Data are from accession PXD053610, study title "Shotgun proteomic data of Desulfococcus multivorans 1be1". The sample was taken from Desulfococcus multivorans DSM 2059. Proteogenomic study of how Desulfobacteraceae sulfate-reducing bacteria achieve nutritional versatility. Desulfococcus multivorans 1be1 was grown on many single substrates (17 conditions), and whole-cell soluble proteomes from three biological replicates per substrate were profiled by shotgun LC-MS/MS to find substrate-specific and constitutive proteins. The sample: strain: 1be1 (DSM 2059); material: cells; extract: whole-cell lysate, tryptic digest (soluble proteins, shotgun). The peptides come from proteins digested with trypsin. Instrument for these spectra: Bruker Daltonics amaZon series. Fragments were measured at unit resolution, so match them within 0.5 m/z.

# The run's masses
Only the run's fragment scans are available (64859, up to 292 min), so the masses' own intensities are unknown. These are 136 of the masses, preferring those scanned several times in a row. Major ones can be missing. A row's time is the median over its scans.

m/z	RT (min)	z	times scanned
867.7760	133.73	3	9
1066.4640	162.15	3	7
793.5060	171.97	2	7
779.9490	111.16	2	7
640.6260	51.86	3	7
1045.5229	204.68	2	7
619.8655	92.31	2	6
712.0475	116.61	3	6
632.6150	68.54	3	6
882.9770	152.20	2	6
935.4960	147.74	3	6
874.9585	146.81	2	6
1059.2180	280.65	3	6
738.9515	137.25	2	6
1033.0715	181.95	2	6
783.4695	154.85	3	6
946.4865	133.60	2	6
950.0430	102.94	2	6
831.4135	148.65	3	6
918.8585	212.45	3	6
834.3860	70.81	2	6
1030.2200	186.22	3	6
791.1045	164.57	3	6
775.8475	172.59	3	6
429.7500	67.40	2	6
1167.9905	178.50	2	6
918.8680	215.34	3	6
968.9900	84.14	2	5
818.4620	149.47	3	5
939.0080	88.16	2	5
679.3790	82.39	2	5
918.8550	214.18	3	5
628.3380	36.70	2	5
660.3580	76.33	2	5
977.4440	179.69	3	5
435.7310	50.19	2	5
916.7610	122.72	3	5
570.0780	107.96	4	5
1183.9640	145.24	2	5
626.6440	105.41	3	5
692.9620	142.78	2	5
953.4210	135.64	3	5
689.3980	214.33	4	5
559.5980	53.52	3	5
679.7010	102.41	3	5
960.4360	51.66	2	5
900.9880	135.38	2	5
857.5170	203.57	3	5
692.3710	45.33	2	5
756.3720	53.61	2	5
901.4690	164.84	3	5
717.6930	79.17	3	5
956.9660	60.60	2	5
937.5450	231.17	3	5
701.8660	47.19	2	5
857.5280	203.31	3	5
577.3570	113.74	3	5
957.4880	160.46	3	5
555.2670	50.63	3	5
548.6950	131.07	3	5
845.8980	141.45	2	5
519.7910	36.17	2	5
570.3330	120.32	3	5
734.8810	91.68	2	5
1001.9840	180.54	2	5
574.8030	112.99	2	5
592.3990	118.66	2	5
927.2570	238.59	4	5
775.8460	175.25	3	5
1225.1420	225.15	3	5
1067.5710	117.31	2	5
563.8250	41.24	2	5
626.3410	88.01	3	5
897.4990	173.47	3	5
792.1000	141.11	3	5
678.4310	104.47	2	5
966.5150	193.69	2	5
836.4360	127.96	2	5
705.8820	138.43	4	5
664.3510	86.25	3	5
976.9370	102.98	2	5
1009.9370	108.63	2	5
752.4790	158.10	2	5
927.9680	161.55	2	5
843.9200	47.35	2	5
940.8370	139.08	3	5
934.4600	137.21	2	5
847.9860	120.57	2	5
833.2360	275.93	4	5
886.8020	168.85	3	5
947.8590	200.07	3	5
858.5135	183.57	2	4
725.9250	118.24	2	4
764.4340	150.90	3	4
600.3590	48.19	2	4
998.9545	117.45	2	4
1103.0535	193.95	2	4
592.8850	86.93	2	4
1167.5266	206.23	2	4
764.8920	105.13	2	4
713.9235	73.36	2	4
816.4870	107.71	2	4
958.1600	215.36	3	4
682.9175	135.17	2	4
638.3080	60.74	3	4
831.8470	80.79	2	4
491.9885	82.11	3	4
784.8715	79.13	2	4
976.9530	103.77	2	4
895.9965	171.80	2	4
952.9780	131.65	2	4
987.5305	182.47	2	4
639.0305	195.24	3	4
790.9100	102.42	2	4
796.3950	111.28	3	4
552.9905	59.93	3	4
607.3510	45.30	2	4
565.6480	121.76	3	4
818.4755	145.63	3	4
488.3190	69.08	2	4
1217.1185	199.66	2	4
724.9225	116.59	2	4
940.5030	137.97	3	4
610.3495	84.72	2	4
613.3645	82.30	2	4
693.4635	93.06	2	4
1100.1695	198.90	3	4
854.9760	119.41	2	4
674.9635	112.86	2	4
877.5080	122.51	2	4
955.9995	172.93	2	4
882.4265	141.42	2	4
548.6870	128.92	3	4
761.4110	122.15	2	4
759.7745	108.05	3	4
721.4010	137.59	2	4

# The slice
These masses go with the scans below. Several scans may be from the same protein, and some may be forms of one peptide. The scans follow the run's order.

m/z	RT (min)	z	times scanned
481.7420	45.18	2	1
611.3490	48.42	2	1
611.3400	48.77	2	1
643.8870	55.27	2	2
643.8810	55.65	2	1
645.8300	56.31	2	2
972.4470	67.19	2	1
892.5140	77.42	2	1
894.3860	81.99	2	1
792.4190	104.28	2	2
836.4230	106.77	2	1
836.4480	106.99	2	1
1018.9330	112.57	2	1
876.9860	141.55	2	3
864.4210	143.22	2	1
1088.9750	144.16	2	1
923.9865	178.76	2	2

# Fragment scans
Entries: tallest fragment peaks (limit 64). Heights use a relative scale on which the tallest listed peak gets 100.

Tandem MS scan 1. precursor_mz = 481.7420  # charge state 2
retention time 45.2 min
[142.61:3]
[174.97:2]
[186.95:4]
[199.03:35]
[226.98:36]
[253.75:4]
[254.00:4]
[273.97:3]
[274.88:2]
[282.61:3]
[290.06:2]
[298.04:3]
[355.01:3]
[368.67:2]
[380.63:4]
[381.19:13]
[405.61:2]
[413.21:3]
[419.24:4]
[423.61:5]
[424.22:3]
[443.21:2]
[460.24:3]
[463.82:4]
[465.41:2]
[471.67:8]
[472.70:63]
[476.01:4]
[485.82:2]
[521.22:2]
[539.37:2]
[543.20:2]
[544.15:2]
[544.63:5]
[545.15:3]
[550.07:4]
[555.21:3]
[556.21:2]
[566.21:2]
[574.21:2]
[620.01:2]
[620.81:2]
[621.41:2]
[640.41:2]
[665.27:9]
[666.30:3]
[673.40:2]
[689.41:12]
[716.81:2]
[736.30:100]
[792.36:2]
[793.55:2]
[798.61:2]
Annotation:
419.24: y3 +EDR
550.07: y4 +M
665.27: y5 +D
736.30: y6 +A
226.98: b2 +II
298.04: b3 +A
413.21: b4 +D
544.15: b5 +M
673.40: b6 +E
199.03: a2
472.70: p-H2O++
666.30: y5 M+1
Leading candidate: IIADMEDR, 0.99
Protein: Cytidylate kinase-like family (dsmv_0235, S7TQA3)

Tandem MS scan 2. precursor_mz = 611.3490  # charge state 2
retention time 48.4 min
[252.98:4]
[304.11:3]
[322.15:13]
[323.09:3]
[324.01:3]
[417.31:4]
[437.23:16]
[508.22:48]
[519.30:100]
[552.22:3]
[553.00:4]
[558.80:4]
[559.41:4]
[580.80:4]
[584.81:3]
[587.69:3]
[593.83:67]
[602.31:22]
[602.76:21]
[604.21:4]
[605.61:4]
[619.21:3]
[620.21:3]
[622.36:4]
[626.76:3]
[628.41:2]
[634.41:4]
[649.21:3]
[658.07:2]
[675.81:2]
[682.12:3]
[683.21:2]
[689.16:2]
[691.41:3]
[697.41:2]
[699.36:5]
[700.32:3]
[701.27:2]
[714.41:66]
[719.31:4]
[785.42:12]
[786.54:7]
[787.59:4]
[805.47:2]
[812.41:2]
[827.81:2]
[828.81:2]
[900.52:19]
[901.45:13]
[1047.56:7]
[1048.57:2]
Annotation:
417.31: y3 +LER
714.41: y6 +PTV
785.42: y7 +A
900.52: y8 +D
519.30: y9++ +H
322.15: b3 +ALH
437.23: b4 +D
508.22: b5 +A
805.47: b8 +PTV
1047.56: b10 +LE
697.41: y6-NH3
602.31: p-H2O++
786.54: y7 M+1
901.45: y8 M+1
1048.57: b10 M+1
Leading candidate: ALHDAPTVLER, 0.99
Protein: Cytidylate kinase-like family (dsmv_0235, S7TQA3)

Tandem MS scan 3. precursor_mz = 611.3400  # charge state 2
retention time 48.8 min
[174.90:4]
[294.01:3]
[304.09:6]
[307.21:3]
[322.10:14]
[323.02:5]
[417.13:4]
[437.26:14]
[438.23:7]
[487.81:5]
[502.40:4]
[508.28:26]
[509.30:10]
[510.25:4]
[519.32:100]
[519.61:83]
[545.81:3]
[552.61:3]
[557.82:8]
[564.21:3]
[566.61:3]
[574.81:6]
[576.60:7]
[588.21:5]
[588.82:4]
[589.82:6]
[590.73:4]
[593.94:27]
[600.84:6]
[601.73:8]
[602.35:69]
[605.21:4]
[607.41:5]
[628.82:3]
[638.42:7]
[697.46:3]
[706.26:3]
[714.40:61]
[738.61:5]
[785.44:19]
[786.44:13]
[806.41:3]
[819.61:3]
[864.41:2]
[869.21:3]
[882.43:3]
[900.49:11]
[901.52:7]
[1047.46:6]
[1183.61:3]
The same precursor as scan 2 and at about the same time. The peaks in common include scan 2's b4, b5, b10, y3, y6, y7, y8 and y9++.
Annotation:
417.13: y3 +LER
714.40: y6 +PTV
785.44: y7 +A
900.49: y8 +D
519.32: y9++ +H
322.10: b3 +ALH
437.26: b4 +D
508.28: b5 +A
605.21: b6 +P
706.26: b7 +T
1047.46: b10 +VLE
697.46: y6-NH3
882.43: y8-H2O
602.35: p-H2O++
509.30: b5 M+1
786.44: y7 M+1
Leading candidate: ALHDAPTVLER, 0.99
Protein: Cytidylate kinase-like family (dsmv_0235, S7TQA3)

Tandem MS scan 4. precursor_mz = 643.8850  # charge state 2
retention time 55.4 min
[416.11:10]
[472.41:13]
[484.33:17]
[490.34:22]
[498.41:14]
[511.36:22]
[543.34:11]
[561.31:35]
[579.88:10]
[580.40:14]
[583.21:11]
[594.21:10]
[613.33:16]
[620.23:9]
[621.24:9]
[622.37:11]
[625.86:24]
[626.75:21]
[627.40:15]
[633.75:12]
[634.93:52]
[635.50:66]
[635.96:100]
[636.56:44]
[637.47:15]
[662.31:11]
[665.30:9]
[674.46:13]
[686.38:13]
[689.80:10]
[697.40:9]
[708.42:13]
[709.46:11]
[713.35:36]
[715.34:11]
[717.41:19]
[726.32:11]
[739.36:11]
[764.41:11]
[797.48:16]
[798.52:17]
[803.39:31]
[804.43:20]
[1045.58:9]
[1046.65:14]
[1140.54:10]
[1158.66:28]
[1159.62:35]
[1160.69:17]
Annotation:
490.34: y5
561.31: y6 +A
674.46: y7 +L
803.39: y8 +E
1045.58: y10 +IE
1158.66: y11 +L
579.88: y11++
484.33: b4
613.33: b5 +E
726.32: b6 +L
797.48: b7 +A
543.34: y6-H2O
708.42: b6-H2O
634.93: p-H2O++
804.43: y8 M+1
Leading candidate: KLIEELAGTGQK, 0.99
Protein: Polyhydroxyalkanoate synthesis regulator phasin (dsmv_2004, S7TWW9)

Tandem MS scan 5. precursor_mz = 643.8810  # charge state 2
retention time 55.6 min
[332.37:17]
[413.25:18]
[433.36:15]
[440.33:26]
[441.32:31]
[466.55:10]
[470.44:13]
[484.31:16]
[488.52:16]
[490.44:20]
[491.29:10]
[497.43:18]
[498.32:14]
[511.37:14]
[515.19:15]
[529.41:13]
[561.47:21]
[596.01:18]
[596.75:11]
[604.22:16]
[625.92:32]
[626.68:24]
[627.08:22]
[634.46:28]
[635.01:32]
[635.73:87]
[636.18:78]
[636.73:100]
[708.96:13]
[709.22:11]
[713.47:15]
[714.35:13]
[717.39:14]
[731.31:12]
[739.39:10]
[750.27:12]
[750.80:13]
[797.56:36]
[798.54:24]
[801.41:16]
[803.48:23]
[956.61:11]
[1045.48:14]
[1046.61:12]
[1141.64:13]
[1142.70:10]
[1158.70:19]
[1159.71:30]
The same precursor as scan 4 and at about the same time. Shared peaks include scan 4's b4, b7, y5, y6, y8, y10 and y11.
Annotation:
332.37: y3 +GQK
433.36: y4 +T
490.44: y5 +G
561.47: y6 +A
803.48: y8 +EL
1045.48: y10 +IE
1158.70: y11 +L
484.31: b4
797.56: b7 +ELA
1141.64: y11-NH3
635.01: p-H2O++
1046.61: y10 M+1
1142.70: y11-NH3 M+1
Leading candidate: KLIEELAGTGQK, 0.99
Protein: Polyhydroxyalkanoate synthesis regulator phasin (dsmv_2004, S7TWW9)

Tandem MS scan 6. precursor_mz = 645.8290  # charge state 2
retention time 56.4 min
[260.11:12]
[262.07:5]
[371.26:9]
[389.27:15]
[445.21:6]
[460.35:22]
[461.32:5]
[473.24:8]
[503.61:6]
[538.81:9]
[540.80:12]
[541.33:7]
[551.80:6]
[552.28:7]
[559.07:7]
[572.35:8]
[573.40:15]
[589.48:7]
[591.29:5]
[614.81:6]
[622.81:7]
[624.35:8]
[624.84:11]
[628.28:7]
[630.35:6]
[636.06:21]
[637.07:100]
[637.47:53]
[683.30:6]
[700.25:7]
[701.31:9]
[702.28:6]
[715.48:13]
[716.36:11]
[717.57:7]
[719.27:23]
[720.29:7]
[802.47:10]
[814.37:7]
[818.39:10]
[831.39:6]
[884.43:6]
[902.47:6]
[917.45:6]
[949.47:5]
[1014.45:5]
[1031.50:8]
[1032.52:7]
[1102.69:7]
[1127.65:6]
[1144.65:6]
Annotation:
389.27: y3 +EIK
460.35: y4 +A
573.40: y5 +L
715.48: y7 +AA
802.47: y8 +S
1102.69: y11 +ADN
551.80: y11++
260.11: b3 +TSA
831.39: b9
902.47: b10 +A
1144.65: b12 +EI
371.26: y3-H2O
630.35: b7-NH3
700.25: b8-H2O
701.31: b8-NH3
814.37: b9-NH3
884.43: b10-H2O
1127.65: b12-NH3
1031.50: b11 or y10
637.07: p-H2O++
Leading candidate: TSADNSAALAEIK, 0.99
Protein: Cytidylate kinase-like family (dsmv_0235, S7TQA3)

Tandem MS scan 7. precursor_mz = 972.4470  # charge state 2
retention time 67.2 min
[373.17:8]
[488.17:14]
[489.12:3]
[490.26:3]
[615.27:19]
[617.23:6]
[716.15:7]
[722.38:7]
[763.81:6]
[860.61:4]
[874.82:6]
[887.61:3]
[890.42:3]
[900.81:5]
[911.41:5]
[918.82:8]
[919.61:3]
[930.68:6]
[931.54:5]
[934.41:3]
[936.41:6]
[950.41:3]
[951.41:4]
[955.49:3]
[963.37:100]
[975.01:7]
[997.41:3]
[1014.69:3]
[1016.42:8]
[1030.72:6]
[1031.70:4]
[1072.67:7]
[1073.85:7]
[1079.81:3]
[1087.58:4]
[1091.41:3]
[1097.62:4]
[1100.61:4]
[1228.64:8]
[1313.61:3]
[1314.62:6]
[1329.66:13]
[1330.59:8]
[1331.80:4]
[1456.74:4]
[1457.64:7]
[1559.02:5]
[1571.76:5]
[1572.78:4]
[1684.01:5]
Annotation:
615.27: y6
930.68: y9 +TLT
1456.74: y13
1571.76: y14 +D
373.17: b3 +RTD
488.17: b4 +D
722.38: b6 +YA
1228.64: b10
1329.66: b11 +T
997.41: b8-NH3
1097.62: b9-H2O
1087.58: a9
963.37: p-H2O++
489.12: b4 M+1
1330.59: b11 M+1
1572.78: y14 M+1
Leading candidate: RTDDYAYETLTPGAENK, 0.90
Protein: Transcriptional regulator, XRE family (dsmv_0423, S7V2Y1)

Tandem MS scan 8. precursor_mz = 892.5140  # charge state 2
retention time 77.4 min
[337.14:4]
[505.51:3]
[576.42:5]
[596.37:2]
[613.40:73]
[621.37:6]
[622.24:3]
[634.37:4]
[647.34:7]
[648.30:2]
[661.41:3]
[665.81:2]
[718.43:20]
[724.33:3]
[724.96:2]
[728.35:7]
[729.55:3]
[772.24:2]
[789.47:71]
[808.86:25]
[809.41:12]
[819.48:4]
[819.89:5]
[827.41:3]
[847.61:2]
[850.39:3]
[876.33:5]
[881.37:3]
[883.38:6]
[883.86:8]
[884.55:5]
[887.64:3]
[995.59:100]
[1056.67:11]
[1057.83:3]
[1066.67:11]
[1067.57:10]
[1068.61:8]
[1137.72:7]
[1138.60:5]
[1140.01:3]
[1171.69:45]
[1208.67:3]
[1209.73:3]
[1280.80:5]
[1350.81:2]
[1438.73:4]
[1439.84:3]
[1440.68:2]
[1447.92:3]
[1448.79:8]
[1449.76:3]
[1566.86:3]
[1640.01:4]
Annotation:
1066.67: y9
1137.72: y10 +A
1208.67: y11 +A
1350.81: y13 +AA
576.42: b6
647.34: b7 +A
718.43: b8 +A
1138.60: b12
789.47: a9
883.86: p-H2O++
648.30: b7 M+1
1209.73: y11 M+1
Leading candidate: MKSSAAAAVIHAEKLTR, 0.90
Protein: ABC transporter related protein (dsmv_0074, S7V561)

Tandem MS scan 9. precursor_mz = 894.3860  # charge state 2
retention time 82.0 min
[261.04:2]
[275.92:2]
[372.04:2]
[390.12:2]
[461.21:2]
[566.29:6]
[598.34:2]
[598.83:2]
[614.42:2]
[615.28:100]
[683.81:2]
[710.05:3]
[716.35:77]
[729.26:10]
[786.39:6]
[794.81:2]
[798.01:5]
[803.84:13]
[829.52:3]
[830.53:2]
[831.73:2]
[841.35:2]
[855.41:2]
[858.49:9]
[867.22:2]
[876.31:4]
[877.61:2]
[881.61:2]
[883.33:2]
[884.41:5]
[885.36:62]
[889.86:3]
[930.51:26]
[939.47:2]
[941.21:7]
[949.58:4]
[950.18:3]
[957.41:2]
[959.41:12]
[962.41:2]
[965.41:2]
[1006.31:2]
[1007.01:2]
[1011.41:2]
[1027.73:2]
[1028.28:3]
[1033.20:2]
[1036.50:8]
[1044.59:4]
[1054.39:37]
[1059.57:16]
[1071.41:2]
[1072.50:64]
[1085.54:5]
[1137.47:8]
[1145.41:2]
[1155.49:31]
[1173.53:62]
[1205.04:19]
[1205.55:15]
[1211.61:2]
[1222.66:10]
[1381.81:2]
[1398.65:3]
Compared with scan 7, the neutral mass is about 156.12 Da lighter. The peaks in common include scan 7's y6 and y9. Moved by the same mass: scan 7's b6 to 566.29 (b5 here), b10 to 1072.50 (b9 here), b11 to 1173.53 (b10 here).
Annotation:
461.21: y4
615.28: y6 +PG
716.35: y7 +T
829.52: y8 +L
930.51: y9 +T
1059.57: y10 +E
1222.66: y11 +Y
786.39: y14++ +DYA
566.29: b5
729.26: b6 +Y
858.49: b7 +E
959.41: b8 +T
1072.50: b9 +L
1173.53: b10 +T
1398.65: b13 +PGA
1205.55: y11-NH3
1054.39: b9-H2O
1155.49: b10-H2O
1044.59: a9
885.36: p-H2O++
830.53: y8 M+1
Leading candidate: TDDYAYETLTPGAENK, 0.99
Protein: Transcriptional regulator, XRE family (dsmv_0423, S7V2Y1)

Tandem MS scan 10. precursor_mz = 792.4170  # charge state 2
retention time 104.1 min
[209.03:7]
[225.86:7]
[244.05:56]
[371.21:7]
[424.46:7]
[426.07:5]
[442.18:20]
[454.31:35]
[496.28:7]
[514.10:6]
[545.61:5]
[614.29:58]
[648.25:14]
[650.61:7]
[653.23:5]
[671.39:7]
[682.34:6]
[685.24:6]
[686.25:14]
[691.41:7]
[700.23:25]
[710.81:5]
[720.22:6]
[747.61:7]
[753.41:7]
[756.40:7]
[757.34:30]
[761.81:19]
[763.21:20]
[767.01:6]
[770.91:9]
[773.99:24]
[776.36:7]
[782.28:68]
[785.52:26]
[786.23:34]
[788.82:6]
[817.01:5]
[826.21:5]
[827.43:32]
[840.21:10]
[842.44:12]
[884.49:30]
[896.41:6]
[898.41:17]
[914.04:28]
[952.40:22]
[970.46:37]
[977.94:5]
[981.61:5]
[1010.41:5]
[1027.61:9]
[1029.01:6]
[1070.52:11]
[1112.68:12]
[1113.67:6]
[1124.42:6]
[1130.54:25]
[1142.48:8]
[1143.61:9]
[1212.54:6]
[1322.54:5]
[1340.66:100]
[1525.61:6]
Annotation:
244.05: y2 +PK
454.31: y4 +PI
614.29: y5 +C(cam)
685.24: y6 +A
756.40: y7 +A
884.49: y8 +Q
1070.52: y9 +W
1212.54: y11 +AA
514.10: b5
700.23: b6 +W
970.46: b9 +QAA
1130.54: b10 +C(cam)
1340.66: b12 +PI
496.28: b5-H2O
682.34: b6-H2O
952.40: b9-H2O
1322.54: b12-H2O
Leading candidate: EEIAAWQAAC(cam)PIPK, 0.99
Protein: Dehydrogenase E1 component (dsmv_2675, S7V3T5)

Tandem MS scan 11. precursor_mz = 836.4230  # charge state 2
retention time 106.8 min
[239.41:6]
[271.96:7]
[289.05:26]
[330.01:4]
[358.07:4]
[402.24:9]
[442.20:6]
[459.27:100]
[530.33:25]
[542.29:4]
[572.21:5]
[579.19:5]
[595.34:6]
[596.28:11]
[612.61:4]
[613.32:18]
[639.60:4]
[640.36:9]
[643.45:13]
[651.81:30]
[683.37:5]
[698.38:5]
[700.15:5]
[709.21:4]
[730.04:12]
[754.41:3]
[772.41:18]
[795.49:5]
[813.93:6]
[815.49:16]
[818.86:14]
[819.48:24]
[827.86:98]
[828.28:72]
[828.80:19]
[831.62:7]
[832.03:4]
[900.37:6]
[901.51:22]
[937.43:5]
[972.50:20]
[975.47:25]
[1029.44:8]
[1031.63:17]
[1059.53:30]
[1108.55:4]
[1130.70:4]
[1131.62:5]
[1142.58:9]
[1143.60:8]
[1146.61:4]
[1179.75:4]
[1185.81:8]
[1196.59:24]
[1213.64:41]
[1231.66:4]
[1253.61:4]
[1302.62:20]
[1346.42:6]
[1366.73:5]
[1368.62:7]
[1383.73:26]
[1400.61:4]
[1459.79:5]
Annotation:
289.05: y2 +NR
402.24: y3 +L
459.27: y4 +G
530.33: y5 +A
643.45: y6 +L
772.41: y7 +E
901.51: y8 +E
972.50: y9 +A
1059.53: y10 +S
1130.70: y11 +A
1231.66: y12 +T
730.04: y14++ +IN
542.29: b5
613.32: b6 +A
900.37: b9 +SAE
1029.44: b10 +E
1142.58: b11 +L
1213.64: b12 +A
1383.73: b14 +GL
595.34: b6-H2O
596.28: b6-NH3
683.37: b7-NH3
1196.59: b12-NH3
1253.61: b13-NH3
1366.73: b14-NH3
827.86: p-H2O++
828.28: p-NH3++
1143.60: b11 M+1
Leading candidate: VNINTASAEELAGLNR, 0.99
Protein: Competence protein ComEA helix-hairpin-helix repeat protein (dsmv_2779, S7V390)

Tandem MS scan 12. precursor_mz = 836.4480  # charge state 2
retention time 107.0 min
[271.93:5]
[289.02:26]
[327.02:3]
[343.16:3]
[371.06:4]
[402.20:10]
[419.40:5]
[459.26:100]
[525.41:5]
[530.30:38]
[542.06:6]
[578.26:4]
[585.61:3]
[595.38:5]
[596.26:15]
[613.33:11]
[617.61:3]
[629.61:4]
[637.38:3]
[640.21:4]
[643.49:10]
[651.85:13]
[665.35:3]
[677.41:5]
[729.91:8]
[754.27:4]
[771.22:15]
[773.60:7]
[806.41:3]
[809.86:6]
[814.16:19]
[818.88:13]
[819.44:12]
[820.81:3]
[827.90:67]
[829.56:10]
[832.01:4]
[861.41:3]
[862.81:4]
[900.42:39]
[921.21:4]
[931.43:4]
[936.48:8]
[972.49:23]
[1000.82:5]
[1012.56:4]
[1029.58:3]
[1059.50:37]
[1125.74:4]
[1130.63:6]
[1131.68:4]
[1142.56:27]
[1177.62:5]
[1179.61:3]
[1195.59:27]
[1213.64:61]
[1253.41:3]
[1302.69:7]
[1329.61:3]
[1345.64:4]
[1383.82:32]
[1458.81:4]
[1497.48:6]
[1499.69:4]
Same precursor as scan 11 and at about the same time. Recurring here: that scan's y3, y4, y5, y6, y9, y10, y11 and y14++.
Annotation:
289.02: y2 +NR
402.20: y3 +L
459.26: y4 +G
530.30: y5 +A
643.49: y6 +L
972.49: y9 +AEE
1059.50: y10 +S
1130.63: y11 +A
1345.64: y13 +NT
1458.81: y14 +I
729.91: y14++
613.33: b6
771.22: b8 +SA
900.42: b9 +E
1029.58: b10 +E
1142.56: b11 +L
1213.64: b12 +A
1383.82: b14 +GL
595.38: b6-H2O
596.26: b6-NH3
1012.56: b10-NH3
1195.59: b12-H2O
827.90: p-H2O++
1131.68: y11 M+1
Leading candidate: VNINTASAEELAGLNR, 0.99
Protein: Competence protein ComEA helix-hairpin-helix repeat protein (dsmv_2779, S7V390)

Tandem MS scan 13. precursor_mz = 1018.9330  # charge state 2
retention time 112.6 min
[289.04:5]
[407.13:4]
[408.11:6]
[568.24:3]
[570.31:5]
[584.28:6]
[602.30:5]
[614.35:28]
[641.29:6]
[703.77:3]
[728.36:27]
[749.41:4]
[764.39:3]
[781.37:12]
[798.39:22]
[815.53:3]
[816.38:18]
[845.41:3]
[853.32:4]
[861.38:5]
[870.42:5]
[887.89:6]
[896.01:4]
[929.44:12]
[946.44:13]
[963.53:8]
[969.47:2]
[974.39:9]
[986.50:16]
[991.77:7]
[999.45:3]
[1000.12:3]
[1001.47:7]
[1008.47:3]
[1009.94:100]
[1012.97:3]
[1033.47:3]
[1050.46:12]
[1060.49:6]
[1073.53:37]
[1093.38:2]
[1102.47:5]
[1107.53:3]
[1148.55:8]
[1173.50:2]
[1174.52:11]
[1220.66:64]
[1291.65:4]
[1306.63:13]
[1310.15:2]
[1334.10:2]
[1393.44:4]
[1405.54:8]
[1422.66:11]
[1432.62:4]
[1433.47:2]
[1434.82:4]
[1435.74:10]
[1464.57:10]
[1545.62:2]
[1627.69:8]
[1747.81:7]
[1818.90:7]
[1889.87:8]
Annotation:
407.13: y3 +MEK
570.31: y4 +Y
641.29: y5 +A
974.39: y8 +DMS
1102.47: y9 +Q
1173.50: y10 +A
1432.62: y13 +SGD
1545.62: y14 +L
853.32: y15++ +C(cam)
602.30: b6
861.38: b9 +SGD
1060.49: b11 +AQ
1306.63: b13 +DM
1393.44: b14 +S
1464.57: b15 +A
1627.69: b16 +Y
764.39: y14-H2O++
929.44: y17-H2O++
584.28: b6-H2O
728.36: y6 or b8-H2O
1008.47: p-H2O++
1433.47: y13 M+1
Leading candidate: ASVAC(cam)LSGDAQDMSAYMEK with an M+3 precursor, 0.99
Protein: Chaperone protein HtpG (htpG, S7TWH9)

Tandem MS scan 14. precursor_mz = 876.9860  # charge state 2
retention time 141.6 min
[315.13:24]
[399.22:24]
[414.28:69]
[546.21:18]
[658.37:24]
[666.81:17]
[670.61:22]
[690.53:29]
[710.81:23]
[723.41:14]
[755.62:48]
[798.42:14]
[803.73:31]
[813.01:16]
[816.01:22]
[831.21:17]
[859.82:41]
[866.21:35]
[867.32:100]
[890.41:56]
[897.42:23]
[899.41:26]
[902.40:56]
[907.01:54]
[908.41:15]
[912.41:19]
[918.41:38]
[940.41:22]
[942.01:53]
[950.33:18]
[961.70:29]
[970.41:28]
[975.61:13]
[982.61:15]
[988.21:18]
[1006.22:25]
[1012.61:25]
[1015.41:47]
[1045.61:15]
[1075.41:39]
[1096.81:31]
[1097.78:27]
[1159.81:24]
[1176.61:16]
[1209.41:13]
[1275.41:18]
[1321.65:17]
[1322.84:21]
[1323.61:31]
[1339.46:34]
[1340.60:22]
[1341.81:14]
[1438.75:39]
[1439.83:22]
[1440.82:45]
Annotation:
315.13: y3 +PAK
414.28: y4 +V
690.53: y6 +LY
803.73: y7 +L
961.70: y9 +SA
399.22: b4
950.33: b9
1176.61: b11 +LL
1438.75: b13 +YV
1045.61: b10-H2O
1321.65: b12-H2O
1439.83: b13 M+1
Leading candidate: LEGVTEYSALLYVPAK, 0.98
Protein: Chaperone protein HtpG (htpG, S7TWH9)

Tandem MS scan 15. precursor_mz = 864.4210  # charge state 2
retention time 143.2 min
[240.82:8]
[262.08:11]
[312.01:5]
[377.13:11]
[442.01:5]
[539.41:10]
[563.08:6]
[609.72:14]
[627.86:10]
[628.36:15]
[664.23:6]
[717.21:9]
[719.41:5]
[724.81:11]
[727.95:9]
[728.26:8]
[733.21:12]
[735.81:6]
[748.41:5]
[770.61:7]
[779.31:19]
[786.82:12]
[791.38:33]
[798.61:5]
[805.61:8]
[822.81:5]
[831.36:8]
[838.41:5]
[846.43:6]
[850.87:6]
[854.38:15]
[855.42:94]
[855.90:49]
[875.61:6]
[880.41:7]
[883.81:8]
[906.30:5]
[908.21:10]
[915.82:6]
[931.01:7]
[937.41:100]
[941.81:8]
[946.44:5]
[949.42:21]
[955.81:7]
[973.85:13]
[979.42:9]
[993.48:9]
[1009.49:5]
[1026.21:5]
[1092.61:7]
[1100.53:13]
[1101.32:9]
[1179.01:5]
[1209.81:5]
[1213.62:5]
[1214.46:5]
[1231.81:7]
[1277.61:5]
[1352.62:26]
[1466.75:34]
Annotation:
262.08: y2 +SR
377.13: y3 +D
664.23: y5 +TW
779.31: y6 +D
880.41: y7 +T
937.41: y8 +G
1100.53: y9 +Y
1213.62: y10 +L
727.95: y12++ +LQ
628.36: b5
791.38: b6 +Y
949.42: b8 +GT
1466.75: b12
831.36: b7-NH3
855.42: p-H2O++
1214.46: y10 M+1
Leading candidate: WSLQLYGTDTWDSR, 0.99
Protein: Cytidylate kinase-like family (dsmv_0235, S7TQA3)

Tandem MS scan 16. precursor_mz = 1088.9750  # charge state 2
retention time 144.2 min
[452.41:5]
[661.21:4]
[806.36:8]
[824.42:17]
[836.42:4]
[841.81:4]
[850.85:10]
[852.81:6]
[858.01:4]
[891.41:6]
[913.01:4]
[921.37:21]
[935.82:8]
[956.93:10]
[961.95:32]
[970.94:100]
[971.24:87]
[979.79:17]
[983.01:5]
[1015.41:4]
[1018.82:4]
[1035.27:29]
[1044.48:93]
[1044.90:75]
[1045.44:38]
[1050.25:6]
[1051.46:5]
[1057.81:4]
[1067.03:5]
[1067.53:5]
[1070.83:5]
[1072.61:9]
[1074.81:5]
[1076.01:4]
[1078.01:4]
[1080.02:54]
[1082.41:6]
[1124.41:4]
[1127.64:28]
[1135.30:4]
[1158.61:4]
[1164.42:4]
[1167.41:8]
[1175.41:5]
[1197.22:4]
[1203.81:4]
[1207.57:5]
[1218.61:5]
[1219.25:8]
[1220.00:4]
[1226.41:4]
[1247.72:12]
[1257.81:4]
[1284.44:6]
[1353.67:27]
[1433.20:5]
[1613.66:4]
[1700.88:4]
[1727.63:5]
Annotation:
1127.64: y10
1353.67: y12 +PE
1613.66: y14 +PY
1700.88: y15 +S
850.85: y15++
979.79: y17++ +EE
1015.41: y18++ +A
661.21: b6
824.42: b7 +Y
921.37: b8 +P
1284.44: b11 +EPH
1044.48: b18++
806.36: b7-H2O
970.94: b17++ or y17-H2O++
1080.02: p-H2O++
Leading candidate: FAEESPYPEPHEALEDVFA, 0.99
Protein: Dehydrogenase E1 component (dsmv_2675, S7V3T5)

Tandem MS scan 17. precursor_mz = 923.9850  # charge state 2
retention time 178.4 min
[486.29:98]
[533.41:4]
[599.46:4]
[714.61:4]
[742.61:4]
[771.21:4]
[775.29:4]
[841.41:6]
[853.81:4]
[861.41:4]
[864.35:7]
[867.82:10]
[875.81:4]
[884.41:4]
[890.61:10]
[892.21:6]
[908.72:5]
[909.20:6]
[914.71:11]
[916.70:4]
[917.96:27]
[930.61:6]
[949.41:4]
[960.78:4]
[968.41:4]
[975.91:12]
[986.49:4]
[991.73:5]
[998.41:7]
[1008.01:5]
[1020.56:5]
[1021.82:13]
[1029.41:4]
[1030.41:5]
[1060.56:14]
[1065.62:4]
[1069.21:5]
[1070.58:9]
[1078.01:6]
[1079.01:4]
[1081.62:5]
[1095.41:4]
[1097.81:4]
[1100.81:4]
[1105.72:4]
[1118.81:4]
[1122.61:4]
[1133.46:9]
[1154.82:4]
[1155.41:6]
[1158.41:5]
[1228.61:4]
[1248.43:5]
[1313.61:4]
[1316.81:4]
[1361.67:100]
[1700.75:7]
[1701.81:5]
Annotation:
486.29: y4
599.46: y5 +I
861.41: y7 +FD
986.49: b9
1133.46: b10 +F
1248.43: b11 +D
1361.67: b12 +I
1700.75: b15 +PEI
968.41: b9-H2O
914.71: p-H2O++
1701.81: b15 M+1
Leading candidate: DILLEASDEFDIPEIK, 0.90
Protein: Cytidylate kinase-like family (dsmv_0235, S7TQA3)

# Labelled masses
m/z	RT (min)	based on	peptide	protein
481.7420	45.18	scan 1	IIADMEDR	Cytidylate kinase-like family (S7TQA3)
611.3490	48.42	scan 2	ALHDAPTVLER	Cytidylate kinase-like family (S7TQA3)
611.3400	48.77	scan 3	ALHDAPTVLER	Cytidylate kinase-like family (S7TQA3)
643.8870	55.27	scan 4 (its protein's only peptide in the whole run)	KLIEELAGTGQK	Polyhydroxyalkanoate synthesis regulator phasin (S7TWW9) (rests on one peptide)
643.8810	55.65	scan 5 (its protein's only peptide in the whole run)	KLIEELAGTGQK	Polyhydroxyalkanoate synthesis regulator phasin (S7TWW9) (rests on one peptide)
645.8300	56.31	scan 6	TSADNSAALAEIK	Cytidylate kinase-like family (S7TQA3)
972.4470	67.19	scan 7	RTDDYAYETLTPGAENK	Transcriptional regulator, XRE family (S7V2Y1)
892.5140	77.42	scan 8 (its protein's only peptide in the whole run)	MKSSAAAAVIHAEKLTR	ABC transporter related protein (S7V561) (rests on one peptide)
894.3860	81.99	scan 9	TDDYAYETLTPGAENK	Transcriptional regulator, XRE family (S7V2Y1)
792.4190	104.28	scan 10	EEIAAWQAAC(cam)PIPK	Dehydrogenase E1 component (S7V3T5)
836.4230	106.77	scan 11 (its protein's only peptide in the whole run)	VNINTASAEELAGLNR	Competence protein ComEA helix-hairpin-helix repeat protein (S7V390) (rests on one peptide)
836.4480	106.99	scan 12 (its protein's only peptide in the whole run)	VNINTASAEELAGLNR	Competence protein ComEA helix-hairpin-helix repeat protein (S7V390) (rests on one peptide)
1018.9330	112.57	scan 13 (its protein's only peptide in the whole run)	ASVAC(cam)LSGDAQDMSAYMEK with an M+3 precursor	htpG (rests on one peptide)
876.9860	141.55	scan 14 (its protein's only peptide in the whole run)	LEGVTEYSALLYVPAK	htpG (rests on one peptide)
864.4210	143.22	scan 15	WSLQLYGTDTWDSR	Cytidylate kinase-like family (S7TQA3)
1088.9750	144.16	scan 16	FAEESPYPEPHEALEDVFA	Dehydrogenase E1 component (S7V3T5)
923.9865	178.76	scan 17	DILLEASDEFDIPEIK	Cytidylate kinase-like family (S7TQA3)

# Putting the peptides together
- Scans 1, 2, 3, 6, 15 and 17: 5 peptides of Cytidylate kinase-like family (dsmv_0235, S7TQA3). These scans cover residues 33-48, 52-62, 109-116, 145-158 and 234-246 of its 279 residues.
- Scans 7 and 9: 2 peptides of Transcriptional regulator, XRE family (dsmv_0423, S7V2Y1). These scans cover residues 84-100 of its 179 residues.
- Scans 10 and 16: 2 peptides of Dehydrogenase E1 component (dsmv_2675, S7V3T5). These scans cover residues 256-269 and 302-320 of its 320 residues.
- Scans 13 and 14: 2 peptides of Chaperone protein HtpG (htpG, S7TWH9). These scans cover residues 291-306 and 545-563 of its 643 residues.